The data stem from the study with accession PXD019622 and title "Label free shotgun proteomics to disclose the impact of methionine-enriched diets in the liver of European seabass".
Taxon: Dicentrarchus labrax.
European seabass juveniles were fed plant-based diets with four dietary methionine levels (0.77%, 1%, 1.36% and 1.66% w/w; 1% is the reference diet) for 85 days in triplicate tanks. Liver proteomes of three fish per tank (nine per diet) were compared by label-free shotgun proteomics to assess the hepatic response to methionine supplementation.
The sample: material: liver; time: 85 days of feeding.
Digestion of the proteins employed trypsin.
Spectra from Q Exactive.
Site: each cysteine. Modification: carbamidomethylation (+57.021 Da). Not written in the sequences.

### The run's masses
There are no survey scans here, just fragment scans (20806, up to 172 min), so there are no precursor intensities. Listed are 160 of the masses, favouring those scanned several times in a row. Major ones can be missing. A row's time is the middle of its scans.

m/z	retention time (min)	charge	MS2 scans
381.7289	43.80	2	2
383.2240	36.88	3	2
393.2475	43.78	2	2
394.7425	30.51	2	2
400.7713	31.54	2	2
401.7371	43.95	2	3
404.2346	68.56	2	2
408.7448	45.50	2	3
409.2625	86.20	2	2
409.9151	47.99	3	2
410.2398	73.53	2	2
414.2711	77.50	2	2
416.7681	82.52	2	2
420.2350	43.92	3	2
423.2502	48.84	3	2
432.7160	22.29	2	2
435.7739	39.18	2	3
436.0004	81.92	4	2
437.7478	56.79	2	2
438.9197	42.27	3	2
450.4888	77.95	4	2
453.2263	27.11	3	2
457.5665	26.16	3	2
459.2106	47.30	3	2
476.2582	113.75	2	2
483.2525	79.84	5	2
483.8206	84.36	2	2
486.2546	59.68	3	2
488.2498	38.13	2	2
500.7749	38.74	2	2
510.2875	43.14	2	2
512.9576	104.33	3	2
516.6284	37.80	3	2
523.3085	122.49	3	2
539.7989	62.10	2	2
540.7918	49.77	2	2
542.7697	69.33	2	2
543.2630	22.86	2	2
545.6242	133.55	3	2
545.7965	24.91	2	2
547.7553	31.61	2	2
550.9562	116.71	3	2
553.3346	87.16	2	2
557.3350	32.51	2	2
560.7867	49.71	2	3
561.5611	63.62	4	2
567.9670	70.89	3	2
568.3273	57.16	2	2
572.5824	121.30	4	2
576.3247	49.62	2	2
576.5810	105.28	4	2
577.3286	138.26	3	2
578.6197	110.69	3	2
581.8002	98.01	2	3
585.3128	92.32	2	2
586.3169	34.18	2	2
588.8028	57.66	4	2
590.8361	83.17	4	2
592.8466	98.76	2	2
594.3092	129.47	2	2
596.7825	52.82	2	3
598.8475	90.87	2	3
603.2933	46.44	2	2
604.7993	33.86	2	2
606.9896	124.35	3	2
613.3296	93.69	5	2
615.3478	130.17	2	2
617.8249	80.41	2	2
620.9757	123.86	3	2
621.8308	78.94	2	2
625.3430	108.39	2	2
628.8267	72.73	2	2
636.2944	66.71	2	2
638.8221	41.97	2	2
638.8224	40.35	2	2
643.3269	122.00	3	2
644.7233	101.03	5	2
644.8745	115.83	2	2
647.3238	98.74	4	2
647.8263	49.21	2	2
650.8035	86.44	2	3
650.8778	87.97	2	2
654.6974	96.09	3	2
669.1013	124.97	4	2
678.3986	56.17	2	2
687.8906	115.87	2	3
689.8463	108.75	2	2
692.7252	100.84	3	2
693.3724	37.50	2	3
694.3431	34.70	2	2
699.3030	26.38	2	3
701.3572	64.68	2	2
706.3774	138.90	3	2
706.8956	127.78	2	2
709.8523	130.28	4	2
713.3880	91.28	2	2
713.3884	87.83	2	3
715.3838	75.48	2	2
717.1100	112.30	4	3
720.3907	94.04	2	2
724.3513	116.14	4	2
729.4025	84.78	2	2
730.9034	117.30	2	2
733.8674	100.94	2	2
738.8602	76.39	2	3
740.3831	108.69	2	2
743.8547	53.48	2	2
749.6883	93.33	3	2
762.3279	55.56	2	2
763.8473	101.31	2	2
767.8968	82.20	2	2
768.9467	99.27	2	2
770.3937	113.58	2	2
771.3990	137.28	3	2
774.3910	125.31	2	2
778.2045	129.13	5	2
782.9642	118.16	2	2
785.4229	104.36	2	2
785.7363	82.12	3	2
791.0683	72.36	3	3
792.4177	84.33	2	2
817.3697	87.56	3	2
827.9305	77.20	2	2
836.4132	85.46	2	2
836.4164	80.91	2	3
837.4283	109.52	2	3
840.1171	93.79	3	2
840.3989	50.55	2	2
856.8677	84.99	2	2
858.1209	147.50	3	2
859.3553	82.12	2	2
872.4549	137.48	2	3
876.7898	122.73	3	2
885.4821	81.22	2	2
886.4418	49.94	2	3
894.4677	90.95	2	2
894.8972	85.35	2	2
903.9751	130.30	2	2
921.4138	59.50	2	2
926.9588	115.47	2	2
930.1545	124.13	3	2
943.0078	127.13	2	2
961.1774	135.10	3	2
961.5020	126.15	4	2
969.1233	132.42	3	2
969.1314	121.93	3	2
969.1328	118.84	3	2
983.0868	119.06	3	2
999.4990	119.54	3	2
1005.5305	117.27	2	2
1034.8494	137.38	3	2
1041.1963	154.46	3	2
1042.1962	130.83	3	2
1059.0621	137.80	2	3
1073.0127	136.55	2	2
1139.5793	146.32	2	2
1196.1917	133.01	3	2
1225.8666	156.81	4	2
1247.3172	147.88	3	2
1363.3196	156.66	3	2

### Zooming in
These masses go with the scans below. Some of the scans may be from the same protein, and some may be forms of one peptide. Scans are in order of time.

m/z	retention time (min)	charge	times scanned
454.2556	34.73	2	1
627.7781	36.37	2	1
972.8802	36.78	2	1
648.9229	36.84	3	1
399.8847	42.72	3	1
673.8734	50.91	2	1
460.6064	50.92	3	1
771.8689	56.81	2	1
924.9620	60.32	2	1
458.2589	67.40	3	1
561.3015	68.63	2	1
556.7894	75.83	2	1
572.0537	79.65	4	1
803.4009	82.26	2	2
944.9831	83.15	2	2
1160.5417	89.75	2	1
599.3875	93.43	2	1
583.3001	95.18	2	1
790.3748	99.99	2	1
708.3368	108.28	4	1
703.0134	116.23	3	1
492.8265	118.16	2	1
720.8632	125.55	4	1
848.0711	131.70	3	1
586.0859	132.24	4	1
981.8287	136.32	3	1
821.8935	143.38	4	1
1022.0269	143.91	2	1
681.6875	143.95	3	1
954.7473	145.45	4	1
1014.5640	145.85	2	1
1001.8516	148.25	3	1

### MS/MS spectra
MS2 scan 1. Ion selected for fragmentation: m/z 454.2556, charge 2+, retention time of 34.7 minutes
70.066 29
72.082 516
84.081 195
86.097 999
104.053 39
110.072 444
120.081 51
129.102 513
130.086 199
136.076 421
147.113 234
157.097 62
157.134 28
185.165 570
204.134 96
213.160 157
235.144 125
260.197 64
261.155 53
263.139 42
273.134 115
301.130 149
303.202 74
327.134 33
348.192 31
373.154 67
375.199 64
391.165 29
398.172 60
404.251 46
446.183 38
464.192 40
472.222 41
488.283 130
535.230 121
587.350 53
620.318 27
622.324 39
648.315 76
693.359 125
Assignment: HYYALLK, confident
From: 2-oxoadipate dehydrogenase complex component E1 (A0A8C4IHJ2)
Annotation: 147.113 -> y1 +K | 260.197 -> y2 +L | 301.130 -> b2 +HY | 464.192 -> b3 +Y | 535.230 -> b4 +A | 648.315 -> b5 +L | 129.102 -> y1-18 | 130.086 -> y1-17 | 446.183 -> b3-18 | 273.134 -> a2 | 620.318 -> a5 | 327.134 -> int(YY) | 348.192 -> int(YAL) | 398.172 -> int(YYA) | 84.081 -> imm(K-17) | 86.097 -> imm(L/I) | 110.072 -> imm(H) | 136.076 -> imm(Y)

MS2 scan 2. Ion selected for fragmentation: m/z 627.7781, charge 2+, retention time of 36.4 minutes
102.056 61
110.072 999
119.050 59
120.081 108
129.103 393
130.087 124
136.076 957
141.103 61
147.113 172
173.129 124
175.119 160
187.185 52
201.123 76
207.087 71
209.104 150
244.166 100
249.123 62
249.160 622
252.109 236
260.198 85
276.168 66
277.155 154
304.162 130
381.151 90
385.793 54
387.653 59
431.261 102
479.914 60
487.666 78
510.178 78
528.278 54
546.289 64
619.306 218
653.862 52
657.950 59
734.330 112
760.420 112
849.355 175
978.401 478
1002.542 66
Assignment: YLEDDSVEER, confident
From: pancreatic elastase (ELA3, E6ZF37)
Annotation: 175.119 -> y1 +R | 304.162 -> y2 +E | 619.306 -> y5 +SVE | 734.330 -> y6 +D | 849.355 -> y7 +D | 978.401 -> y8 +E | 277.155 -> b2 +YL | 249.160 -> a2 | 102.056 -> imm(E) | 136.076 -> imm(Y)
Another precursor seems to contribute: HNEITIDGNLK, charge 2, m/z 627.33; its peaks: 147.113 -> y1 | 252.109 -> b2 | 260.198 -> y2 | 381.151 -> b3 | 431.261 -> y4 | 546.289 -> y5 | 760.420 -> y7 | 1002.542 -> y9

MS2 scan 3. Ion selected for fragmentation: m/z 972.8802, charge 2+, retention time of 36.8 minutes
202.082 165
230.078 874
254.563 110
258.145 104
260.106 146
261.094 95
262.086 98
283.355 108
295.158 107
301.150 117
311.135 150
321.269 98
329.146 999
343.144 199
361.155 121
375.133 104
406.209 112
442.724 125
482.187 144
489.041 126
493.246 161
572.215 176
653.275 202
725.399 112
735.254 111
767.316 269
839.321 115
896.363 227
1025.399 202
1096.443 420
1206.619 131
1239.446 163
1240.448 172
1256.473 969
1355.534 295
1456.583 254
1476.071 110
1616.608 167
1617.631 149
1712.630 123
Assignment: NDVCTVCAEENCSMQK, confident
From: NTR domain-containing protein (A0A8C4F0G1)
Annotation: 406.209 -> y3 +MQK | 493.246 -> y4 +S | 653.275 -> y5 +C | 767.316 -> y6 +N | 896.363 -> y7 +E | 1025.399 -> y8 +E | 1096.443 -> y9 +A | 1256.473 -> y10 +C | 1355.534 -> y11 +V | 1456.583 -> y12 +T | 1616.608 -> y13 +C | 230.078 -> b2 +ND | 329.146 -> b3 +V | 258.145 -> y2-17 | 1239.446 -> y10-17 | 311.135 -> b3-18 | 572.215 -> b5-18 | 202.082 -> a2 | 301.150 -> a3 | 260.106 -> int(VC) | 262.086 -> int(CT) | 343.144 -> int(VCT-18) | 361.155 -> int(VCT) | 375.133 -> int(DVC) | 1240.448 -> y10-17 isotope

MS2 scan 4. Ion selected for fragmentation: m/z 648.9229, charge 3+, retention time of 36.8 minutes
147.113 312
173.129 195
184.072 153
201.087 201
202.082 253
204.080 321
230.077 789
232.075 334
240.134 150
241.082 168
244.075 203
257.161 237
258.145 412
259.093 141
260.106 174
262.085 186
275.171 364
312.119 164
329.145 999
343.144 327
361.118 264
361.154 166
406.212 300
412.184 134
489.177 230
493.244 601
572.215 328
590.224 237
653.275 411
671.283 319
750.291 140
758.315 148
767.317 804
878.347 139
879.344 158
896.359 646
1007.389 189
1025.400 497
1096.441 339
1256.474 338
Same neutral mass as scan 3, at another charge and at about the same time. Recurring here: that scan's y3, y4, y5, y6, y7, y8, y9 and y10.
Assignment: NDVCTVCAEENCSMQK, confident
From: NTR domain-containing protein (A0A8C4F0G1)
Annotation: 147.113 -> y1 +K | 275.171 -> y2 +Q | 406.212 -> y3 +M | 493.244 -> y4 +S | 653.275 -> y5 +C | 767.317 -> y6 +N | 896.359 -> y7 +E | 1025.400 -> y8 +E | 1096.441 -> y9 +A | 1256.474 -> y10 +C | 230.077 -> b2 +ND | 329.145 -> b3 +V | 489.177 -> b4 +C | 590.224 -> b5 +T | 257.161 -> y2-18 | 258.145 -> y2-17 | 750.291 -> y6-17 | 878.347 -> y7-18 | 1007.389 -> y8-18 | 312.119 -> b3-17 | 572.215 -> b5-18 | 671.283 -> b6-18 | 202.082 -> a2 | 201.087 -> int(AE) | 204.080 -> int(CA-28) | 232.075 -> int(CA) | 241.082 -> int(EE-18) | 244.075 -> int(CT-18) | 259.093 -> int(EE) | 260.106 -> int(VC) | 262.085 -> int(CT) | 343.144 -> int(VCT-18) | 361.118 -> int(CAE) | 361.154 -> int(VCT)

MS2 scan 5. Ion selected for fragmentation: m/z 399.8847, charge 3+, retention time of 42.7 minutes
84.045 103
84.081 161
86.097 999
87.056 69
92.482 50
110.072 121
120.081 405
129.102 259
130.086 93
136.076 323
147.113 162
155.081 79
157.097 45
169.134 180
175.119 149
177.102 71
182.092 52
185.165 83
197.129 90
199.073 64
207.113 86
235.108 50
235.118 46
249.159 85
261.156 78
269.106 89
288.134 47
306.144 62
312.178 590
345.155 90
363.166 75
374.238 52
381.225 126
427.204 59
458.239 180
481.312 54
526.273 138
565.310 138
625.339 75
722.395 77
Assignment: QAYLPVVDHR, confident
From: pancreatic elastase (ELA3, E6ZF37)
Annotation: 175.119 -> y1 +R | 312.178 -> y2 +H | 427.204 -> y3 +D | 526.273 -> y4 +V | 625.339 -> y5 +V | 722.395 -> y6 +P | 363.166 -> b3 +QAY | 182.092 -> b2-18 | 345.155 -> b3-18 | 458.239 -> b4-18 | 169.134 -> int(PV-28) | 197.129 -> int(PV) | 207.113 -> int(AY-28) | 235.108 -> int(AY) | 84.045 -> imm(Q-17) | 86.097 -> imm(L/I) | 110.072 -> imm(H) | 136.076 -> imm(Y)

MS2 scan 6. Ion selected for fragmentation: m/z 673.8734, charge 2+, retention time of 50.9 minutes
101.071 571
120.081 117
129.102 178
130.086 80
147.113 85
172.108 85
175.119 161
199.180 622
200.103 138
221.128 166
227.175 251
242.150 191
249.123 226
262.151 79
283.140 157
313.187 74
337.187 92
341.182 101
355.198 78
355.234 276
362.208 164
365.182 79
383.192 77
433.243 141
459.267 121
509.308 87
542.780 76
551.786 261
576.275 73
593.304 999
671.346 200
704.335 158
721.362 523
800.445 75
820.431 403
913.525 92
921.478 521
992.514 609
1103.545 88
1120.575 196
Assignment: LLQATVQPAYSR, confident
From: beta-N-acetylhexosaminidase (A0A8C4DY28)
Annotation: 175.119 -> y1 +R | 262.151 -> y2 +S | 593.304 -> y5 +PAY | 721.362 -> y6 +Q | 820.431 -> y7 +V | 921.478 -> y8 +T | 992.514 -> y9 +A | 1120.575 -> y10 +Q | 227.175 -> b2 +LL | 355.234 -> b3 +Q | 576.275 -> y5-17 | 704.335 -> y6-17 | 1103.545 -> y10-17 | 551.786 -> y10-18^2+ | 509.308 -> b5-18 | 199.180 -> a2 | 172.108 -> int(QA-28) | 200.103 -> int(QA) | 242.150 -> int(LQ) | 313.187 -> int(LQA) | 101.071 -> imm(Q)

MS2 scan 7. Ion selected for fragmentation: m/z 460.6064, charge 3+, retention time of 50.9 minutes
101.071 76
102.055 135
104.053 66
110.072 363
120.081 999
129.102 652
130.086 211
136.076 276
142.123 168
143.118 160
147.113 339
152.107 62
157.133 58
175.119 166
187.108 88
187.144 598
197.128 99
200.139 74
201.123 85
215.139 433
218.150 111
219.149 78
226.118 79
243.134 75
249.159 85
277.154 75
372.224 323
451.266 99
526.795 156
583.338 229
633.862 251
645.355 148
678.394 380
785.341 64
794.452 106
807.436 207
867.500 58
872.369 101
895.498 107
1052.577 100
Assignment: ITLANLRPEPGAK, confident
From: Large ribosomal subunit protein uL15m (mrpl15, A0A8C4I1L0)
Annotation: 147.113 -> y1 +K | 218.150 -> y2 +A | 372.224 -> y4 +PG | 867.500 -> y8 | 1052.577 -> y10 +AN | 526.795 -> y10^2+ | 583.338 -> y11^2+ +L | 633.862 -> y12^2+ +T | 215.139 -> b2 +IT | 129.102 -> y1-18 | 130.086 -> y1-17 | 200.139 -> y2-18 | 201.123 -> y2-17 | 197.128 -> b2-18 | 187.144 -> a2 | 226.118 -> int(PGA) | 102.055 -> imm(E)

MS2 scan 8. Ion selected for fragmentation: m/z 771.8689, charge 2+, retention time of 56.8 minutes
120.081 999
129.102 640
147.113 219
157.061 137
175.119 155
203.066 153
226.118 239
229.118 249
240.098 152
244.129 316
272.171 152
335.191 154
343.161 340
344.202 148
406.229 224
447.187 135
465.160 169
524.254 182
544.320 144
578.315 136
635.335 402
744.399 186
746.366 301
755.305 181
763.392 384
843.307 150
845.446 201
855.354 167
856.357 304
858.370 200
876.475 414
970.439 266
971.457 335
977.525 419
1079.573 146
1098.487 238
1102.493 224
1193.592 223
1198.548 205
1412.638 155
Assignment: SDFDTTLQGTAASTK, confident
From: Exocyst complex component 7 (exoc7, A0A8C4EU27)
Annotation: 147.113 -> y1 +K | 335.191 -> y3 +ST | 406.229 -> y4 +A | 578.315 -> y6 +TA | 635.335 -> y7 +G | 763.392 -> y8 +Q | 876.475 -> y9 +L | 977.525 -> y10 +T | 1193.592 -> y12 +DT | 203.066 -> b2 +SD | 465.160 -> b4 +FD | 129.102 -> y1-18 | 746.366 -> y8-17 | 226.118 -> int(TAA-18) | 244.129 -> int(TAA) | 120.081 -> imm(F)

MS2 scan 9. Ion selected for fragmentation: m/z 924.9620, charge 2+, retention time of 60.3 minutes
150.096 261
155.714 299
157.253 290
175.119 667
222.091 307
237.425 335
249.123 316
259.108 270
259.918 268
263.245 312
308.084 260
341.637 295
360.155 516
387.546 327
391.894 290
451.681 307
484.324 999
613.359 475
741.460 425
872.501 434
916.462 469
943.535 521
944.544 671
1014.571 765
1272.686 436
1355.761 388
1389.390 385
Assignment: EFTAEQEAAMKEPIVR, fairly confident
From: Methylcrotonoyl-CoA carboxylase beta chain, mitochondrial (mccc2, A0A8C4H512)
Annotation: 175.119 -> y1 +R | 484.324 -> y4 +PIV | 613.359 -> y5 +E | 741.460 -> y6 +K | 872.501 -> y7 +M | 943.535 -> y8 +A | 1014.571 -> y9 +A | 259.108 -> b2-18 | 360.155 -> b3-18 | 249.123 -> a2 | 916.462 -> prec-17^2+

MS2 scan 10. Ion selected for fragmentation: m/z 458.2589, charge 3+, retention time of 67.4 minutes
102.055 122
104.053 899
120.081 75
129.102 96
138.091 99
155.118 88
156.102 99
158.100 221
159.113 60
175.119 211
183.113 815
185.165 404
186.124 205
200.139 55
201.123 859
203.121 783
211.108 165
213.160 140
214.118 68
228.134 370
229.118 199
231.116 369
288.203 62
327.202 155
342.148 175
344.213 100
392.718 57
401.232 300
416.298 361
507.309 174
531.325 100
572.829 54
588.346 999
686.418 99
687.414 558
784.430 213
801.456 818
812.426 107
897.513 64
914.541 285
Assignment: EVMVINVGDKLR, confident
From: ATP synthase subunit gamma (atp5f1c, A0A8C4IM61)
Annotation: 175.119 -> y1 +R | 288.203 -> y2 +L | 416.298 -> y3 +K | 531.325 -> y4 +D | 588.346 -> y5 +G | 687.414 -> y6 +V | 344.213 -> y6^2+ | 801.456 -> y7 +N | 401.232 -> y7^2+ | 914.541 -> y8 +I | 507.309 -> y9^2+ +V | 572.829 -> y10^2+ +M | 229.118 -> b2 +EV | 200.139 -> y3-17^2+ | 784.430 -> y7-17 | 392.718 -> y7-17^2+ | 897.513 -> y8-17 | 211.108 -> b2-18 | 342.148 -> b3-18 | 102.055 -> a1 | 201.123 -> a2 | 185.165 -> int(VI-28) | 186.124 -> int(NV-28) | 203.121 -> int(VM-28) | 213.160 -> int(VI) | 214.118 -> int(NV) | 228.134 -> int(IN) | 231.116 -> int(VM) | 327.202 -> int(VIN) | 104.053 -> imm(M)

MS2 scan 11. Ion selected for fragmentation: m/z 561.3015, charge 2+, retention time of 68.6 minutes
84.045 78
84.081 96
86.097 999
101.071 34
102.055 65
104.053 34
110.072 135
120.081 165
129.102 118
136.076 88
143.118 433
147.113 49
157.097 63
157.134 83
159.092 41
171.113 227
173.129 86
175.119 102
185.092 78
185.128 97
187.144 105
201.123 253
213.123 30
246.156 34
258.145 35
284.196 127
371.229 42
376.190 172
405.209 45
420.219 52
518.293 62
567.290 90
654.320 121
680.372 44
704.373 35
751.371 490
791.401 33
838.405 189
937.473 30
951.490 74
Assignment: GILSPSFTSGR, confident
From: unspecific monooxygenase (LOC127377913, A0A8C4GY36)
Annotation: 175.119 -> y1 +R | 420.219 -> y4 +TSG | 567.290 -> y5 +F | 654.320 -> y6 +S | 751.371 -> y7 +P | 376.190 -> y7^2+ | 838.405 -> y8 +S | 951.490 -> y9 +L | 171.113 -> b2 +GI | 284.196 -> b3 +L | 371.229 -> b4 +S | 143.118 -> a2 | 157.097 -> int(SP-28) | 173.129 -> int(LS-28) | 185.092 -> int(SP) | 201.123 -> int(LS) | 86.097 -> imm(L/I) | 120.081 -> imm(F)
Another precursor seems to contribute: EVTSWITER, charge 2, m/z 560.78; its peaks: 405.209 -> y3 | 518.293 -> y4 | 704.373 -> y5 | 791.401 -> y6

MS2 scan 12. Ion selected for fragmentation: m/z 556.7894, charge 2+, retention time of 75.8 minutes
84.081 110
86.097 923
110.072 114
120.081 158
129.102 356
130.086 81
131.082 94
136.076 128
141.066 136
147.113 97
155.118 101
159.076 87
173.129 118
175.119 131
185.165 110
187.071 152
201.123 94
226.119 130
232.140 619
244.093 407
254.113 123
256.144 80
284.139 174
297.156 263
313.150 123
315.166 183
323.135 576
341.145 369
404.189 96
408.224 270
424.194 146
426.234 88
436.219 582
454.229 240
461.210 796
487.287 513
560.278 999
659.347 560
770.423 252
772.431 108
Assignment: ADGVPWPSVGK, confident
From: Dihydropyrimidine dehydrogenase [NADP(+)] (dpydb, A0A8C4DAH5)
Annotation: 147.113 -> y1 +K | 487.287 -> y5 | 770.423 -> y7 +PW | 187.071 -> b2 +AD | 244.093 -> b3 +G | 129.102 -> y1-18 | 130.086 -> y1-17 | 159.076 -> a2 | 84.081 -> imm(K-17)

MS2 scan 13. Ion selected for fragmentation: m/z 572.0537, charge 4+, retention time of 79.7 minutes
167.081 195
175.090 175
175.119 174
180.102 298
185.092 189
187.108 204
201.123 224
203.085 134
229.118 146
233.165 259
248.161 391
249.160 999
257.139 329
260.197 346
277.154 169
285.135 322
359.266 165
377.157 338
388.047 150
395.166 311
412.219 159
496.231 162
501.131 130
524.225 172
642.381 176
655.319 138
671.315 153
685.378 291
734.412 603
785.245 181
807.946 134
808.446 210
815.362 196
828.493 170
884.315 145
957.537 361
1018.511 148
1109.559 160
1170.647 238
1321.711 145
Assignment: YLEQHFPSLNVESRPEVLK, confident
From: Heterochromatin protein 1-binding protein 3 (A0A8C4NHR9)
Annotation: 260.197 -> y2 +LK | 359.266 -> y3 +V | 828.493 -> y7 | 957.537 -> y8 +E | 1170.647 -> y10 +NV | 734.412 -> y13^2+ +PSL | 807.946 -> y14^2+ +F | 277.154 -> b2 +YL | 671.315 -> b5 +EQH | 249.160 -> a2 | 377.157 -> int(EQH-18) | 395.166 -> int(EQH) | 412.219 -> int(PSLN) | 808.446 -> y14^2+ isotope

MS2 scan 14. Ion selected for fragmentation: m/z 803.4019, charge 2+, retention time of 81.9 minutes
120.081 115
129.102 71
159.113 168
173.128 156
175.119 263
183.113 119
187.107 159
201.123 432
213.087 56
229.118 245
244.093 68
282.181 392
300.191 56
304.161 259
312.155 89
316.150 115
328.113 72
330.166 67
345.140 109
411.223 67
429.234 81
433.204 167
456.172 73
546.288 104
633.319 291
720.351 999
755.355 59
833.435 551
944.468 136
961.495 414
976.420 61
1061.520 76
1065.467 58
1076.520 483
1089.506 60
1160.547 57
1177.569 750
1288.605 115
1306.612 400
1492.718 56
Assignment: LSVETDQLSSLEER, confident
From: 2-oxoadipate dehydrogenase complex component E1 (A0A8C4IHJ2)
Annotation: 175.119 -> y1 +R | 304.161 -> y2 +E | 433.204 -> y3 +E | 546.288 -> y4 +L | 633.319 -> y5 +S | 720.351 -> y6 +S | 833.435 -> y7 +L | 961.495 -> y8 +Q | 1076.520 -> y9 +D | 1177.569 -> y10 +T | 1306.612 -> y11 +E | 1492.718 -> y13 +SV | 201.123 -> b2 +LS | 300.191 -> b3 +V | 429.234 -> b4 +E | 944.468 -> y8-17 | 1160.547 -> y10-17 | 1288.605 -> y11-18 | 183.113 -> b2-18 | 282.181 -> b3-18 | 411.223 -> b4-18 | 755.355 -> b7-18 | 173.128 -> a2 | 159.113 -> int(SV-28) | 187.107 -> int(SV) | 229.118 -> int(VE) | 244.093 -> int(DQ) | 312.155 -> int(VET-18) | 316.150 -> int(SVE) | 330.166 -> int(VET) | 345.140 -> int(TDQ)

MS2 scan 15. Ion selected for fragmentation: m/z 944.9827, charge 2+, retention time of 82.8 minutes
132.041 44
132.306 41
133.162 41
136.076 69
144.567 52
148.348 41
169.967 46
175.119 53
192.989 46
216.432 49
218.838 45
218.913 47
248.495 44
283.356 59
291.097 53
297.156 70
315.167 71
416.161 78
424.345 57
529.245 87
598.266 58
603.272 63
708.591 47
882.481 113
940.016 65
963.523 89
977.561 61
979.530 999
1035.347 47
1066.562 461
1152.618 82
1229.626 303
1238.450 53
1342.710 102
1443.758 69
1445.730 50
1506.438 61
Assignment: LSNMTLYSPPPTNLQGR, confident
From: 2-oxoadipate dehydrogenase complex component E1 (A0A8C4IHJ2)
Annotation: 175.119 -> y1 +R | 882.481 -> y8 | 979.530 -> y9 +P | 1066.562 -> y10 +S | 1229.626 -> y11 +Y | 1342.710 -> y12 +L | 1443.758 -> y13 +T | 315.167 -> b3 +LSN | 297.156 -> b3-18 | 529.245 -> b5-18 | 136.076 -> imm(Y)

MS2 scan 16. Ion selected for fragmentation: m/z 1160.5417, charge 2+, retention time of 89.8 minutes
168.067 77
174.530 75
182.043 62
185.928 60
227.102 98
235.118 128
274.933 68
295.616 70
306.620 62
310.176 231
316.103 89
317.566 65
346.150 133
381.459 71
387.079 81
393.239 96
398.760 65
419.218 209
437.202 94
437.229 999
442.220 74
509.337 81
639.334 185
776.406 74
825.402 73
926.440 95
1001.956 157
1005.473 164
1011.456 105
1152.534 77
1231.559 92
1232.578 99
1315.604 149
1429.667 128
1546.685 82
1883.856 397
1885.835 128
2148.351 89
Assignment: WIHPEIDNPEYTADSEIYK, confident
From: Calreticulin (A0A8P4GRU2)
Annotation: 310.176 -> y2 +YK | 639.334 -> y5 +SEI | 825.402 -> y7 +AD | 926.440 -> y8 +T | 1315.604 -> y11 +PEY | 1429.667 -> y12 +N | 1883.856 -> y16 | 437.229 -> b3 +WIH | 776.406 -> b6 +PEI | 1005.473 -> b8 +DN | 1231.559 -> b10 +PE | 1001.956 -> y17-18^2+ | 419.218 -> b3-18 | 227.102 -> int(PE) | 235.118 -> int(HP)

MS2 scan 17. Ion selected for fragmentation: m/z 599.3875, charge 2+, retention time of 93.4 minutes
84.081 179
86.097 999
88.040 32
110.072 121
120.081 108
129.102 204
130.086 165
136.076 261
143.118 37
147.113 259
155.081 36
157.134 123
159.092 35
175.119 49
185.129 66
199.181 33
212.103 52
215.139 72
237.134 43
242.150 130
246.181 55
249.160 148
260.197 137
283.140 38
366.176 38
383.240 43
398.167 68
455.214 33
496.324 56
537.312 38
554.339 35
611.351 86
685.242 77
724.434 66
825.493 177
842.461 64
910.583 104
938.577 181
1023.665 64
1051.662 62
Assignment: GRLNLLTGLLK, fairly confident
From: 2-oxoadipate dehydrogenase complex component E1 (A0A8C4IHJ2)
Annotation: 147.113 -> y1 +K | 260.197 -> y2 +L | 554.339 -> b5 | 825.493 -> b8 +LTG | 938.577 -> b9 +L | 1051.662 -> b10 +L | 129.102 -> y1-18 | 130.086 -> y1-17 | 537.312 -> b5-17 | 910.583 -> a9 | 1023.665 -> a10 | 215.139 -> int(LT) | 84.081 -> imm(K-17) | 86.097 -> imm(L/I)

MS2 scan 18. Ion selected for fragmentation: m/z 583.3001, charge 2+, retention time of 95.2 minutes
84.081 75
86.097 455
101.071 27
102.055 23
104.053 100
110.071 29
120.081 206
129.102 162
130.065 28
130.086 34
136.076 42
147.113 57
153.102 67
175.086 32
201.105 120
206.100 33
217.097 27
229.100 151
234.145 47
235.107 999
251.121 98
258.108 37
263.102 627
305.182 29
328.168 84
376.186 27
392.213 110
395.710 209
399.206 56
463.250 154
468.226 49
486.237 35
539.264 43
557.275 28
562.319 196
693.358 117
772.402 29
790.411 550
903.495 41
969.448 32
Assignment: DFLPMVASASK, confident
From: Dihydropyrimidine dehydrogenase [NADP(+)] (dpydb, A0A8C4DAH5)
Annotation: 147.113 -> y1 +K | 234.145 -> y2 +S | 305.182 -> y3 +A | 392.213 -> y4 +S | 463.250 -> y5 +A | 562.319 -> y6 +V | 693.358 -> y7 +M | 790.411 -> y8 +P | 395.710 -> y8^2+ | 903.495 -> y9 +L | 263.102 -> b2 +DF | 376.186 -> b3 +L | 129.102 -> y1-18 | 130.086 -> y1-17 | 772.402 -> y8-18 | 235.107 -> a2 | 201.105 -> int(PM-28) | 229.100 -> int(PM) | 328.168 -> int(PMV) | 399.206 -> int(PMVA) | 486.237 -> int(PMVAS) | 557.275 -> int(PMVASA) | 84.081 -> imm(K-17) | 86.097 -> imm(L/I) | 104.053 -> imm(M) | 120.081 -> imm(F)

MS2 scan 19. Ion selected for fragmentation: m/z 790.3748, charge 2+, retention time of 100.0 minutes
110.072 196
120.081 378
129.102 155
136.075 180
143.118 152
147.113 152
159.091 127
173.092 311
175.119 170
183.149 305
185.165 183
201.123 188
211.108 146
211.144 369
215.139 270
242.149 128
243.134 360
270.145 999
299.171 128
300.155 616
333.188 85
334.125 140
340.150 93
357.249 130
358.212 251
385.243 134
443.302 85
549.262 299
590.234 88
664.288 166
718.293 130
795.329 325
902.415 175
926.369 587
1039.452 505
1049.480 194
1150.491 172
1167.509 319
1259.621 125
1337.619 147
Assignment: IEGIQLMMDSETGR, confident
From: RNA binding motif protein 39b (LOC127377285, A0A8C4HCT9)
Annotation: 175.119 -> y1 +R | 333.188 -> y3 +TG | 549.262 -> y5 +SE | 664.288 -> y6 +D | 795.329 -> y7 +M | 926.369 -> y8 +M | 1039.452 -> y9 +L | 1167.509 -> y10 +Q | 1337.619 -> y12 +GI | 243.134 -> b2 +IE | 300.155 -> b3 +G | 1150.491 -> y10-17 | 215.139 -> a2 | 242.149 -> int(IQ) | 299.171 -> int(GIQ)

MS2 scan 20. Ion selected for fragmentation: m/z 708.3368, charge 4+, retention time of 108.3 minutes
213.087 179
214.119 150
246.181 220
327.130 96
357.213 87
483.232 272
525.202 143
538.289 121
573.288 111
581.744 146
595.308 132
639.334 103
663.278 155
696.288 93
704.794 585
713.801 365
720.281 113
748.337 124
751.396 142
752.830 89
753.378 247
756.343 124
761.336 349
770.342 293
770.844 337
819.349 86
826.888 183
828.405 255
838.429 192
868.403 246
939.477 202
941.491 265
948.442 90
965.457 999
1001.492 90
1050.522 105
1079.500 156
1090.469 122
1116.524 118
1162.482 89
Assignment: CKDDEYTHLYTLIVNPDNTYEVK, confident
From: Calreticulin (A0A8P4GRU2)
Annotation: 246.181 -> y2 +VK | 538.289 -> y4 +YE | 639.334 -> y5 +T | 753.378 -> y6 +N | 868.403 -> y7 +D | 965.457 -> y8 +P | 483.232 -> y8^2+ | 1079.500 -> y9 +N | 525.202 -> b8^2+ | 1162.482 -> b9 +L | 581.744 -> b9^2+ | 663.278 -> b10^2+ +Y | 713.801 -> b11^2+ +T | 770.342 -> b12^2+ +L | 826.888 -> b13^2+ +I | 357.213 -> y3-18 | 704.794 -> b11-18^2+ | 761.336 -> b12-18^2+ | 213.087 -> int(PD) | 214.119 -> int(VN) | 327.130 -> int(NPD) | 720.281 -> int(PDNTYE) | 770.844 -> b12^2+ isotope

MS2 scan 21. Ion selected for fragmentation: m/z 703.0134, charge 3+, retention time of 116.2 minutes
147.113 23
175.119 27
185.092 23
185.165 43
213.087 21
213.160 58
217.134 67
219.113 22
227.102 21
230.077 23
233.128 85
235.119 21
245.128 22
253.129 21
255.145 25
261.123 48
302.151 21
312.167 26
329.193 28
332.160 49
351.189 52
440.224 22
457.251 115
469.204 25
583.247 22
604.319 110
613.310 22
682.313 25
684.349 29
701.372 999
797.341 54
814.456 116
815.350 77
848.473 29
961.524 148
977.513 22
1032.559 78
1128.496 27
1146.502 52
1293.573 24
Assignment: ENKDNVDPYAFLPFGAGPR, confident
From: unspecific monooxygenase (LOC127377913, A0A8C4GY36)
Annotation: 175.119 -> y1 +R | 329.193 -> y3 +GP | 457.251 -> y5 +GA | 604.319 -> y6 +F | 701.372 -> y7 +P | 351.189 -> y7^2+ | 814.456 -> y8 +L | 961.524 -> y9 +F | 1032.559 -> y10 +A | 815.350 -> b7 | 1146.502 -> b10 +PYA | 1293.573 -> b11 +F | 255.145 -> y2-17 | 312.167 -> y3-17 | 440.224 -> y5-17 | 684.349 -> y7-17 | 469.204 -> b4-18 | 583.247 -> b5-18 | 682.313 -> b6-18 | 797.341 -> b7-18 | 1128.496 -> b10-18 | 185.092 -> int(DP-28) | 213.087 -> int(DP) | 217.134 -> int(PF-28) | 219.113 -> int(AF) | 230.077 -> int(DN) | 233.128 -> int(PY-28) | 245.128 -> int(PF) | 261.123 -> int(PY) | 302.151 -> int(PFG) | 332.160 -> int(PYA)

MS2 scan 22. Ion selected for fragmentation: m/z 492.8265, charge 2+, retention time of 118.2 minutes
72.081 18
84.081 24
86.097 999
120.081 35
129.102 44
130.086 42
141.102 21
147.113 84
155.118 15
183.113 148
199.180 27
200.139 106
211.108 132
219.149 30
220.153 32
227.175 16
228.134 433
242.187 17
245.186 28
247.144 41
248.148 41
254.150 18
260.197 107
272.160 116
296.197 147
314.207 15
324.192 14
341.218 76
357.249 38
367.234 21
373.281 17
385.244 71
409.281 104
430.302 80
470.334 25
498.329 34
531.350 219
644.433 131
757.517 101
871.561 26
Against scan 17, the neutral mass is about 213.12 Da lighter. The peaks in common include that scan's y1 and y2. Shifted by that mass: scan 17's b5 to 341.218 (b3 here).
Assignment: LNLLTGLLK, confident
From: 2-oxoadipate dehydrogenase complex component E1 (A0A8C4IHJ2)
Annotation: 147.113 -> y1 +K | 260.197 -> y2 +L | 373.281 -> y3 +L | 430.302 -> y4 +G | 531.350 -> y5 +T | 644.433 -> y6 +L | 757.517 -> y7 +L | 871.561 -> y8 +N | 228.134 -> b2 +LN | 341.218 -> b3 +L | 129.102 -> y1-18 | 130.086 -> y1-17 | 242.187 -> y2-18 | 314.207 -> y6-17^2+ | 211.108 -> b2-17 | 324.192 -> b3-17 | 200.139 -> a2 | 199.180 -> int(LL-28) | 227.175 -> int(LL) | 254.150 -> int(LTG-18) | 272.160 -> int(LTG) | 385.244 -> int(LLTG) | 84.081 -> imm(K-17) | 86.097 -> imm(L/I)

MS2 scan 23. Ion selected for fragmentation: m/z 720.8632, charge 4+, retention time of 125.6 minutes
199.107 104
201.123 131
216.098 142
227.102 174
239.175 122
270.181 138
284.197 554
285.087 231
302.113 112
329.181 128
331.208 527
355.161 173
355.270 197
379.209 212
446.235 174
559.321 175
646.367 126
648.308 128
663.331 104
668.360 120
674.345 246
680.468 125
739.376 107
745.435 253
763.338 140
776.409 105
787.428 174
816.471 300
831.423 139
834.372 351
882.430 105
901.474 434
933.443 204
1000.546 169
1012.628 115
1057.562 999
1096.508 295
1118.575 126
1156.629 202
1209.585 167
Assignment: LQHPLGVAWDPEQSLLYVADSYNHK, fairly confident
From: NHL repeat-containing protein 2 (A0A8C4DE57)
Annotation: 648.308 -> y5 | 763.338 -> y6 +D | 834.372 -> y7 +A | 933.443 -> y8 +V | 1096.508 -> y9 +Y | 1209.585 -> y10 +L | 882.430 -> y15^2+ | 379.209 -> b3 +LQH | 646.367 -> b6 +PLG | 745.435 -> b7 +V | 816.471 -> b8 +A | 663.331 -> b12-18^2+ | 270.181 -> int(LGV) | 329.181 -> int(QSL) | 355.161 -> int(PEQ) | 668.360 -> int(PEQSLL)

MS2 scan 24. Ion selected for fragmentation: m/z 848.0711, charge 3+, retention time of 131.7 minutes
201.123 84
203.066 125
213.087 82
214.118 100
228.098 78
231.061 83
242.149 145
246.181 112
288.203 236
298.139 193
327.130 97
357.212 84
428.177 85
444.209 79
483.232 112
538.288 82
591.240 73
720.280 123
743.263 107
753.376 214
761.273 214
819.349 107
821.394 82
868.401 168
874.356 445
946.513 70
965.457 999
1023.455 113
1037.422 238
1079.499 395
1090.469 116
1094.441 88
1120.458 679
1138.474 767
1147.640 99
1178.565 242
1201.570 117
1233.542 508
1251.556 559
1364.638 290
Compared with scan 20, the neutral mass is about 288.13 Da lighter. The peaks in common include that scan's y2, y4, y6, y7, y8, y8^2+ and y9. Shifted by that mass: scan 20's b9 to 874.356 (b7 here).
Assignment: DDEYTHLYTLIVNPDNTYEVK, confident
From: Calreticulin (A0A8P4GRU2)
Annotation: 246.181 -> y2 +VK | 538.288 -> y4 +YE | 753.376 -> y6 +NT | 868.401 -> y7 +D | 965.457 -> y8 +P | 483.232 -> y8^2+ | 1079.499 -> y9 +N | 1178.565 -> y10 +V | 231.061 -> b2 +DD | 761.273 -> b6 | 874.356 -> b7 +L | 1037.422 -> b8 +Y | 1138.474 -> b9 +T | 1251.556 -> b10 +L | 1364.638 -> b11 +I | 357.212 -> y3-18 | 743.263 -> b6-18 | 1120.458 -> b9-18 | 1233.542 -> b10-18 | 203.066 -> a2 | 213.087 -> int(PD) | 214.118 -> int(VN) | 327.130 -> int(NPD) | 428.177 -> int(PDNT) | 591.240 -> int(PDNTY) | 720.280 -> int(PDNTYE)

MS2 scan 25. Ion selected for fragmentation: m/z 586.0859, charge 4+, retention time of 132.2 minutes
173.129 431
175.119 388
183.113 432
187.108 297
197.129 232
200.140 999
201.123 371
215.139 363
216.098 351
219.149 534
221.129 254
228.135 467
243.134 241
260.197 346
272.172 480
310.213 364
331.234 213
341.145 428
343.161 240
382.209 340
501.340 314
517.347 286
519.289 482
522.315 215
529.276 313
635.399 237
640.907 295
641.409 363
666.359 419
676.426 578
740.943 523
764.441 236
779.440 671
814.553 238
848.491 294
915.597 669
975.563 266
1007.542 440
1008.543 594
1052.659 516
Assignment: NLATFVSQEASNRPVLLGLALK, fairly confident
From: Proteasome (prosome, macropain) assembly chaperone 3 (psmg3, A0A8C4H292)
Annotation: 260.197 -> y2 +LK | 331.234 -> y3 +A | 501.340 -> y5 +GL | 640.907 -> y12^2+ | 676.426 -> y13^2+ +A | 740.943 -> y14^2+ +E | 848.491 -> y16^2+ +SQ | 228.135 -> b2 +NL | 382.209 -> b4-18 | 529.276 -> b5-18 | 200.140 -> a2 | 310.213 -> int(PVL) | 641.409 -> y12^2+ isotope

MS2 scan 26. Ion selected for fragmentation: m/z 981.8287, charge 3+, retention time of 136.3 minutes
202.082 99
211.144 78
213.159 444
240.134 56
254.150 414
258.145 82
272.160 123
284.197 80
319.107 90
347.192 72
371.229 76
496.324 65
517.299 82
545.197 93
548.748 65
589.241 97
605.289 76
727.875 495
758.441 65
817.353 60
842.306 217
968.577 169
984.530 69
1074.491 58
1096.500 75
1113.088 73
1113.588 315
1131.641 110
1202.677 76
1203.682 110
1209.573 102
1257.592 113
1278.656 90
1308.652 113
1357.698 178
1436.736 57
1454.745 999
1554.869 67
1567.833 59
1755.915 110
Assignment: ATVVDLSCNNITSLPPEFCNLTHLVK as its M+1 isotope, fairly confident
From: Leucine-rich repeat-containing protein 59 (lrrc59, A0A8P4G9U0)
Annotation: 496.324 -> y4 | 984.530 -> y8 | 1357.698 -> y11 +PEF | 1454.745 -> y12 +P | 727.875 -> y12^2+ | 1567.833 -> y13 +L | 1755.915 -> y15 +TS | 272.160 -> b3 +ATV | 371.229 -> b4 +V | 1074.491 -> b10 | 1113.588 -> y9-18 | 1436.736 -> y12-18 | 254.150 -> b3-18 | 211.144 -> int(LP) | 213.159 -> int(LV)

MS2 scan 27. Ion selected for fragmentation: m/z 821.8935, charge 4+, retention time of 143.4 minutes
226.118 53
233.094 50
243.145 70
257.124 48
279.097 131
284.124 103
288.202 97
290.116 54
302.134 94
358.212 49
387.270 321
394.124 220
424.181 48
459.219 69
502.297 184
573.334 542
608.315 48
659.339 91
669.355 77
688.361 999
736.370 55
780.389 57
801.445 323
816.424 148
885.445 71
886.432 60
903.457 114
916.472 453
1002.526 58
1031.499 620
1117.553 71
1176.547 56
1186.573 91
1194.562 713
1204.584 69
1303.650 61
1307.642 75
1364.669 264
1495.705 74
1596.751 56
Assignment: TDNKPLFSVDSVANAETMGIYDDIDADVLR, confident
From: ATP synthase subunit gamma (atp5f1c, A0A8C4IM61)
Annotation: 288.202 -> y2 +LR | 387.270 -> y3 +V | 502.297 -> y4 +D | 573.334 -> y5 +A | 688.361 -> y6 +D | 801.445 -> y7 +I | 916.472 -> y8 +D | 1031.499 -> y9 +D | 1194.562 -> y10 +Y | 1307.642 -> y11 +I | 1364.669 -> y12 +G | 1495.705 -> y13 +M | 1596.751 -> y14 +T | 459.219 -> b4 | 669.355 -> b6 +PL | 816.424 -> b7 +F | 903.457 -> b8 +S | 1002.526 -> b9 +V | 1117.553 -> b10 +D | 1204.584 -> b11 +S | 1303.650 -> b12 +V | 780.389 -> b15^2+ +ANA | 1176.547 -> y10-18 | 885.445 -> b8-18 | 886.432 -> b8-17 | 1186.573 -> b11-18 | 233.094 -> int(TM) | 243.145 -> int(NK) | 257.124 -> int(ANA) | 279.097 -> int(YD) | 284.124 -> int(SVD-18) | 290.116 -> int(TMG) | 302.134 -> int(SVD) | 358.212 -> int(PLF) | 394.124 -> int(YDD) | 659.339 -> int(PLFSVD)

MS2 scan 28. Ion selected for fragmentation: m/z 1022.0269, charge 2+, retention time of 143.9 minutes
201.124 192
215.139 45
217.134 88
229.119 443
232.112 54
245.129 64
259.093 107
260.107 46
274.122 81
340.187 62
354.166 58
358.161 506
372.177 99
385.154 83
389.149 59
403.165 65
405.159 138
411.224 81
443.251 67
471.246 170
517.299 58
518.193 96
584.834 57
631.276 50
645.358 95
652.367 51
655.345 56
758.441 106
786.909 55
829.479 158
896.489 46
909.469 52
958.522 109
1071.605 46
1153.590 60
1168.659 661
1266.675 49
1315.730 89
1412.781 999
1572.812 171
Assignment: VEELCPFPLEALQQELK, confident
From: 2-oxoadipate dehydrogenase complex component E1 (A0A8C4IHJ2)
Annotation: 517.299 -> y4 | 645.358 -> y5 +Q | 758.441 -> y6 +L | 829.479 -> y7 +A | 958.522 -> y8 +E | 1071.605 -> y9 +L | 1168.659 -> y10 +P | 584.834 -> y10^2+ | 1315.730 -> y11 +F | 1412.781 -> y12 +P | 1572.812 -> y13 +C | 786.909 -> y13^2+ | 229.119 -> b2 +VE | 358.161 -> b3 +E | 471.246 -> b4 +L | 631.276 -> b5 +C | 201.124 -> a2 | 443.251 -> a4 | 217.134 -> int(PF-28) | 245.129 -> int(PF) | 259.093 -> int(EE) | 274.122 -> int(LC) | 340.187 -> int(PLE) | 354.166 -> int(EEL-18) | 372.177 -> int(EEL) | 385.154 -> int(ELC-18) | 403.165 -> int(ELC) | 405.159 -> int(CPF) | 411.224 -> int(PLEA) | 652.367 -> int(PLEALQ) | 655.345 -> int(PFPLEA)

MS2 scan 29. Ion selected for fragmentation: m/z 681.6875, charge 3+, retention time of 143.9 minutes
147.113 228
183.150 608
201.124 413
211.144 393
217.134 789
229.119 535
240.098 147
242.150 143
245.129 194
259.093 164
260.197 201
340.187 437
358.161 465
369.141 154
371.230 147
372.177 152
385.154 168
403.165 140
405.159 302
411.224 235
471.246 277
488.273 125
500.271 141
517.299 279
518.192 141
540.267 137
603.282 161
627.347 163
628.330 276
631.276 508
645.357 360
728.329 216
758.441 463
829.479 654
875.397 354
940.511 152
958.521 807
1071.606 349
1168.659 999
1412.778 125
Same neutral mass as scan 28, in a different charge state and at about the same time. Shared peaks include scan 28's y4, y5, y6, y7, y8, y9, y10 and y12.
Assignment: VEELCPFPLEALQQELK, confident
From: 2-oxoadipate dehydrogenase complex component E1 (A0A8C4IHJ2)
Annotation: 147.113 -> y1 +K | 260.197 -> y2 +L | 517.299 -> y4 +QE | 645.357 -> y5 +Q | 758.441 -> y6 +L | 829.479 -> y7 +A | 958.521 -> y8 +E | 1071.606 -> y9 +L | 1168.659 -> y10 +P | 1412.778 -> y12 +PF | 229.119 -> b2 +VE | 358.161 -> b3 +E | 471.246 -> b4 +L | 631.276 -> b5 +C | 728.329 -> b6 +P | 875.397 -> b7 +F | 371.230 -> y3-18 | 500.271 -> y4-17 | 627.347 -> y5-18 | 628.330 -> y5-17 | 940.511 -> y8-18 | 201.124 -> a2 | 603.282 -> a5 | 183.150 -> int(PL-28) | 211.144 -> int(PL) | 217.134 -> int(PF-28) | 242.150 -> int(LQ) | 245.129 -> int(PF) | 259.093 -> int(EE) | 340.187 -> int(PLE) | 372.177 -> int(EEL) | 385.154 -> int(ELC-18) | 403.165 -> int(ELC) | 405.159 -> int(CPF) | 411.224 -> int(PLEA)

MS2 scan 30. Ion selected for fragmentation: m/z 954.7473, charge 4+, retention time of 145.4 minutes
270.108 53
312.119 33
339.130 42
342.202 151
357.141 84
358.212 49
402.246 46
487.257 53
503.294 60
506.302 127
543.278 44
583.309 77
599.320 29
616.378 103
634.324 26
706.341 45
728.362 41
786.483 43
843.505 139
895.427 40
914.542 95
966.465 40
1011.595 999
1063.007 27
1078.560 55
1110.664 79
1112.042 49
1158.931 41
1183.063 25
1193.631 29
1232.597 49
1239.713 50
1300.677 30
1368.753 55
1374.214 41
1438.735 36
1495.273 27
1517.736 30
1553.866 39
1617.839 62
Assignment: LLDPGSPFLEFSQFAAHELYGKEEVPAGGILTGIGR, fairly confident
From: Methylcrotonoyl-CoA carboxylase beta chain, mitochondrial (mccc2, A0A8C4H512)
Annotation: 402.246 -> y4 | 503.294 -> y5 +T | 616.378 -> y6 +L | 786.483 -> y8 +GI | 843.505 -> y9 +G | 914.542 -> y10 +A | 1011.595 -> y11 +P | 506.302 -> y11^2+ | 1110.664 -> y12 +V | 1239.713 -> y13 +E | 1368.753 -> y14 +E | 1553.866 -> y16 +GK | 1300.677 -> y25^2+ | 1374.214 -> y26^2+ +F | 1438.735 -> y27^2+ +E | 1495.273 -> y28^2+ +L | 1078.560 -> y30^3+ +PF | 1158.931 -> y33^3+ +PGS | 342.202 -> b3 +LLD | 583.309 -> b6 +PGS | 270.108 -> int(DPG) | 357.141 -> int(DPGS) | 358.212 -> int(PFL) | 487.257 -> int(PFLE) | 599.320 -> int(PGSPFL) | 634.324 -> int(PFLEF)

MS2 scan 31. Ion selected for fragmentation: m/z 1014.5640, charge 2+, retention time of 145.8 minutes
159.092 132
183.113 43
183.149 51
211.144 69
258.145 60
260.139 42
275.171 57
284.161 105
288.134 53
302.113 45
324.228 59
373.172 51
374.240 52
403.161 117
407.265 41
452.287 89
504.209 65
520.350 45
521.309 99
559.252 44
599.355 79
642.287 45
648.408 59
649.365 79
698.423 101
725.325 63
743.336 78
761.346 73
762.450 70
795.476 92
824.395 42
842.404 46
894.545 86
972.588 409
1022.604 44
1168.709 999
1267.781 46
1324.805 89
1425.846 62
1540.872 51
Assignment: VTTWDTGVPVPLLQFVGAK, confident
From: 2-oxoadipate dehydrogenase complex component E1 (A0A8C4IHJ2)
Annotation: 275.171 -> y3 +GAK | 374.240 -> y4 +V | 521.309 -> y5 +F | 649.365 -> y6 +Q | 762.450 -> y7 +L | 972.588 -> y9 +PL | 1168.709 -> y11 +PV | 1267.781 -> y12 +V | 1324.805 -> y13 +G | 1425.846 -> y14 +T | 1540.872 -> y15 +D | 761.346 -> b7 | 258.145 -> y3-17 | 183.113 -> b2-18 | 284.161 -> b3-18 | 743.336 -> b7-18 | 842.404 -> b8-18 | 183.149 -> int(PL-28) | 211.144 -> int(PL) | 260.139 -> int(TW-28) | 288.134 -> int(TW) | 302.113 -> int(WD) | 324.228 -> int(PLL) | 373.172 -> int(DTGV) | 403.161 -> int(TWD) | 407.265 -> int(PVPL) | 452.287 -> int(PLLQ) | 504.209 -> int(TTWD) | 520.350 -> int(PVPLL) | 599.355 -> int(PLLQF) | 648.408 -> int(PVPLLQ) | 698.423 -> int(PLLQFV) | 159.092 -> imm(W)

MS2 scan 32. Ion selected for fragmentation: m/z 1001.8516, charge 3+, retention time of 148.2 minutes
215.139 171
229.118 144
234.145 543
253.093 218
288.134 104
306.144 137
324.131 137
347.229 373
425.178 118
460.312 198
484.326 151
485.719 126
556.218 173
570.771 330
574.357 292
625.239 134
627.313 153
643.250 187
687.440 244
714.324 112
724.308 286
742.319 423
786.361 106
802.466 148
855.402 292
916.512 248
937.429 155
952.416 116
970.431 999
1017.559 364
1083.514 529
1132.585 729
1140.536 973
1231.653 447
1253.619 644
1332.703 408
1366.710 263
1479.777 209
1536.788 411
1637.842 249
Assignment: HDATMSVLDIGLLTGFTVDTNDLNLLSK, confident
From: NTR domain-containing protein (A0A8C4F0G1)
Annotation: 234.145 -> y2 +SK | 347.229 -> y3 +L | 460.312 -> y4 +L | 574.357 -> y5 +N | 687.440 -> y6 +L | 802.466 -> y7 +D | 916.512 -> y8 +N | 1017.559 -> y9 +T | 1132.585 -> y10 +D | 1231.653 -> y11 +V | 1332.703 -> y12 +T | 1479.777 -> y13 +F | 1536.788 -> y14 +G | 1637.842 -> y15 +T | 253.093 -> b2 +HD | 324.131 -> b3 +A | 425.178 -> b4 +T | 556.218 -> b5 +M | 643.250 -> b6 +S | 742.319 -> b7 +V | 855.402 -> b8 +L | 970.431 -> b9 +D | 485.719 -> b9^2+ | 1083.514 -> b10 +I | 1140.536 -> b11 +G | 570.771 -> b11^2+ | 1253.619 -> b12 +L | 627.313 -> b12^2+ | 1366.710 -> b13 +L | 625.239 -> b6-18 | 724.308 -> b7-18 | 952.416 -> b9-18 | 714.324 -> a7 | 215.139 -> int(LT) | 229.118 -> int(LD) | 288.134 -> int(TGF-18) | 306.144 -> int(TGF)

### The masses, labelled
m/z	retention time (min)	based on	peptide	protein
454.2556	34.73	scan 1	HYYALLK	2-oxoadipate dehydrogenase complex component E1 (A0A8C4IHJ2)
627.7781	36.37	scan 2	YLEDDSVEER	ELA3
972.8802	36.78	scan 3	NDVCTVCAEENCSMQK	NTR domain-containing protein (A0A8C4F0G1)
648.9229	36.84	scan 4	NDVCTVCAEENCSMQK	NTR domain-containing protein (A0A8C4F0G1)
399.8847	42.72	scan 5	QAYLPVVDHR	ELA3
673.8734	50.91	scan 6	LLQATVQPAYSR	beta-N-acetylhexosaminidase (A0A8C4DY28)
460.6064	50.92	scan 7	ITLANLRPEPGAK	mrpl15
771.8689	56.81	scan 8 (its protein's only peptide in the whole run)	SDFDTTLQGTAASTK	exoc7 (rests on one peptide)
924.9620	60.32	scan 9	EFTAEQEAAMKEPIVR	mccc2
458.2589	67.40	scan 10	EVMVINVGDKLR	atp5f1c
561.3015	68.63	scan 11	GILSPSFTSGR	unspecific monooxygenase (A0A8C4GY36)
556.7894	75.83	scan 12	ADGVPWPSVGK	dpydb
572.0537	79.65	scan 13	YLEQHFPSLNVESRPEVLK	Heterochromatin protein 1-binding protein 3 (A0A8C4NHR9)
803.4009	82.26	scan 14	LSVETDQLSSLEER	2-oxoadipate dehydrogenase complex component E1 (A0A8C4IHJ2)
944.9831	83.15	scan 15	LSNMTLYSPPPTNLQGR	2-oxoadipate dehydrogenase complex component E1 (A0A8C4IHJ2)
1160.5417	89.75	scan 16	WIHPEIDNPEYTADSEIYK	Calreticulin (A0A8P4GRU2)
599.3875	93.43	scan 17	GRLNLLTGLLK	2-oxoadipate dehydrogenase complex component E1 (A0A8C4IHJ2)
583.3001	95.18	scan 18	DFLPMVASASK	dpydb
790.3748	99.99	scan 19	IEGIQLMMDSETGR	RNA binding motif protein 39b (A0A8C4HCT9)
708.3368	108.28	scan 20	CKDDEYTHLYTLIVNPDNTYEVK	Calreticulin (A0A8P4GRU2)
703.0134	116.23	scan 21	ENKDNVDPYAFLPFGAGPR	unspecific monooxygenase (A0A8C4GY36)
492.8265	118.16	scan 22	LNLLTGLLK	2-oxoadipate dehydrogenase complex component E1 (A0A8C4IHJ2)
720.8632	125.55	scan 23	LQHPLGVAWDPEQSLLYVADSYNHK	NHL repeat-containing protein 2 (A0A8C4DE57)
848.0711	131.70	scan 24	DDEYTHLYTLIVNPDNTYEVK	Calreticulin (A0A8P4GRU2)
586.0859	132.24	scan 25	NLATFVSQEASNRPVLLGLALK	psmg3
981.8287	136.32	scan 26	ATVVDLSCNNITSLPPEFCNLTHLVK as its M+1 isotope	lrrc59
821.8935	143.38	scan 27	TDNKPLFSVDSVANAETMGIYDDIDADVLR	atp5f1c
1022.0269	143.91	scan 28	VEELCPFPLEALQQELK	2-oxoadipate dehydrogenase complex component E1 (A0A8C4IHJ2)
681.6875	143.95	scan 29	VEELCPFPLEALQQELK	2-oxoadipate dehydrogenase complex component E1 (A0A8C4IHJ2)
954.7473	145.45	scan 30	LLDPGSPFLEFSQFAAHELYGKEEVPAGGILTGIGR	mccc2
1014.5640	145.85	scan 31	VTTWDTGVPVPLLQFVGAK	2-oxoadipate dehydrogenase complex component E1 (A0A8C4IHJ2)
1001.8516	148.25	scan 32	HDATMSVLDIGLLTGFTVDTNDLNLLSK	NTR domain-containing protein (A0A8C4F0G1)

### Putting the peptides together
- Scans 1, 14, 15, 17, 22, 28, 29 and 31: 7 peptides of 2-oxoadipate dehydrogenase complex component E1 (A0A8C4IHJ2). These scans cover residues 137-150, 232-242, 499-515, 526-544, 819-825 and 841-857 of its 925 residues.
- Scans 2 and 5: 2 peptides of pancreatic elastase (ELA3, E6ZF37). These scans cover residues 24-33 and 180-189 of its 286 residues.
- Scans 3, 4 and 32: 2 peptides of NTR domain-containing protein (A0A8C4F0G1). These scans cover residues 195-222 and 306-321 of its 425 residues.
- Scans 9 and 30: 2 peptides of Methylcrotonoyl-CoA carboxylase beta chain, mitochondrial (mccc2, A0A8C4H512). These scans cover residues 91-126 and 497-512 of its 564 residues.
- Scans 10 and 27: 2 peptides of ATP synthase subunit gamma (atp5f1c, A0A8C4IM61). These scans cover residues 123-134 and 194-223 of its 294 residues.
- Scans 11 and 21: 2 peptides of unspecific monooxygenase (LOC127377913, A0A8C4GY36). These scans cover residues 134-144 and 434-452 of its 517 residues.
- Scans 12 and 18: 2 peptides of Dihydropyrimidine dehydrogenase [NADP(+)] (dpydb, A0A8C4DAH5). These scans cover residues 305-315 and 743-753 of its 1025 residues.
- Scans 16, 20 and 24: 3 peptides of Calreticulin (A0A8P4GRU2). These scans cover residues 165-187 and 291-309 of its 427 residues.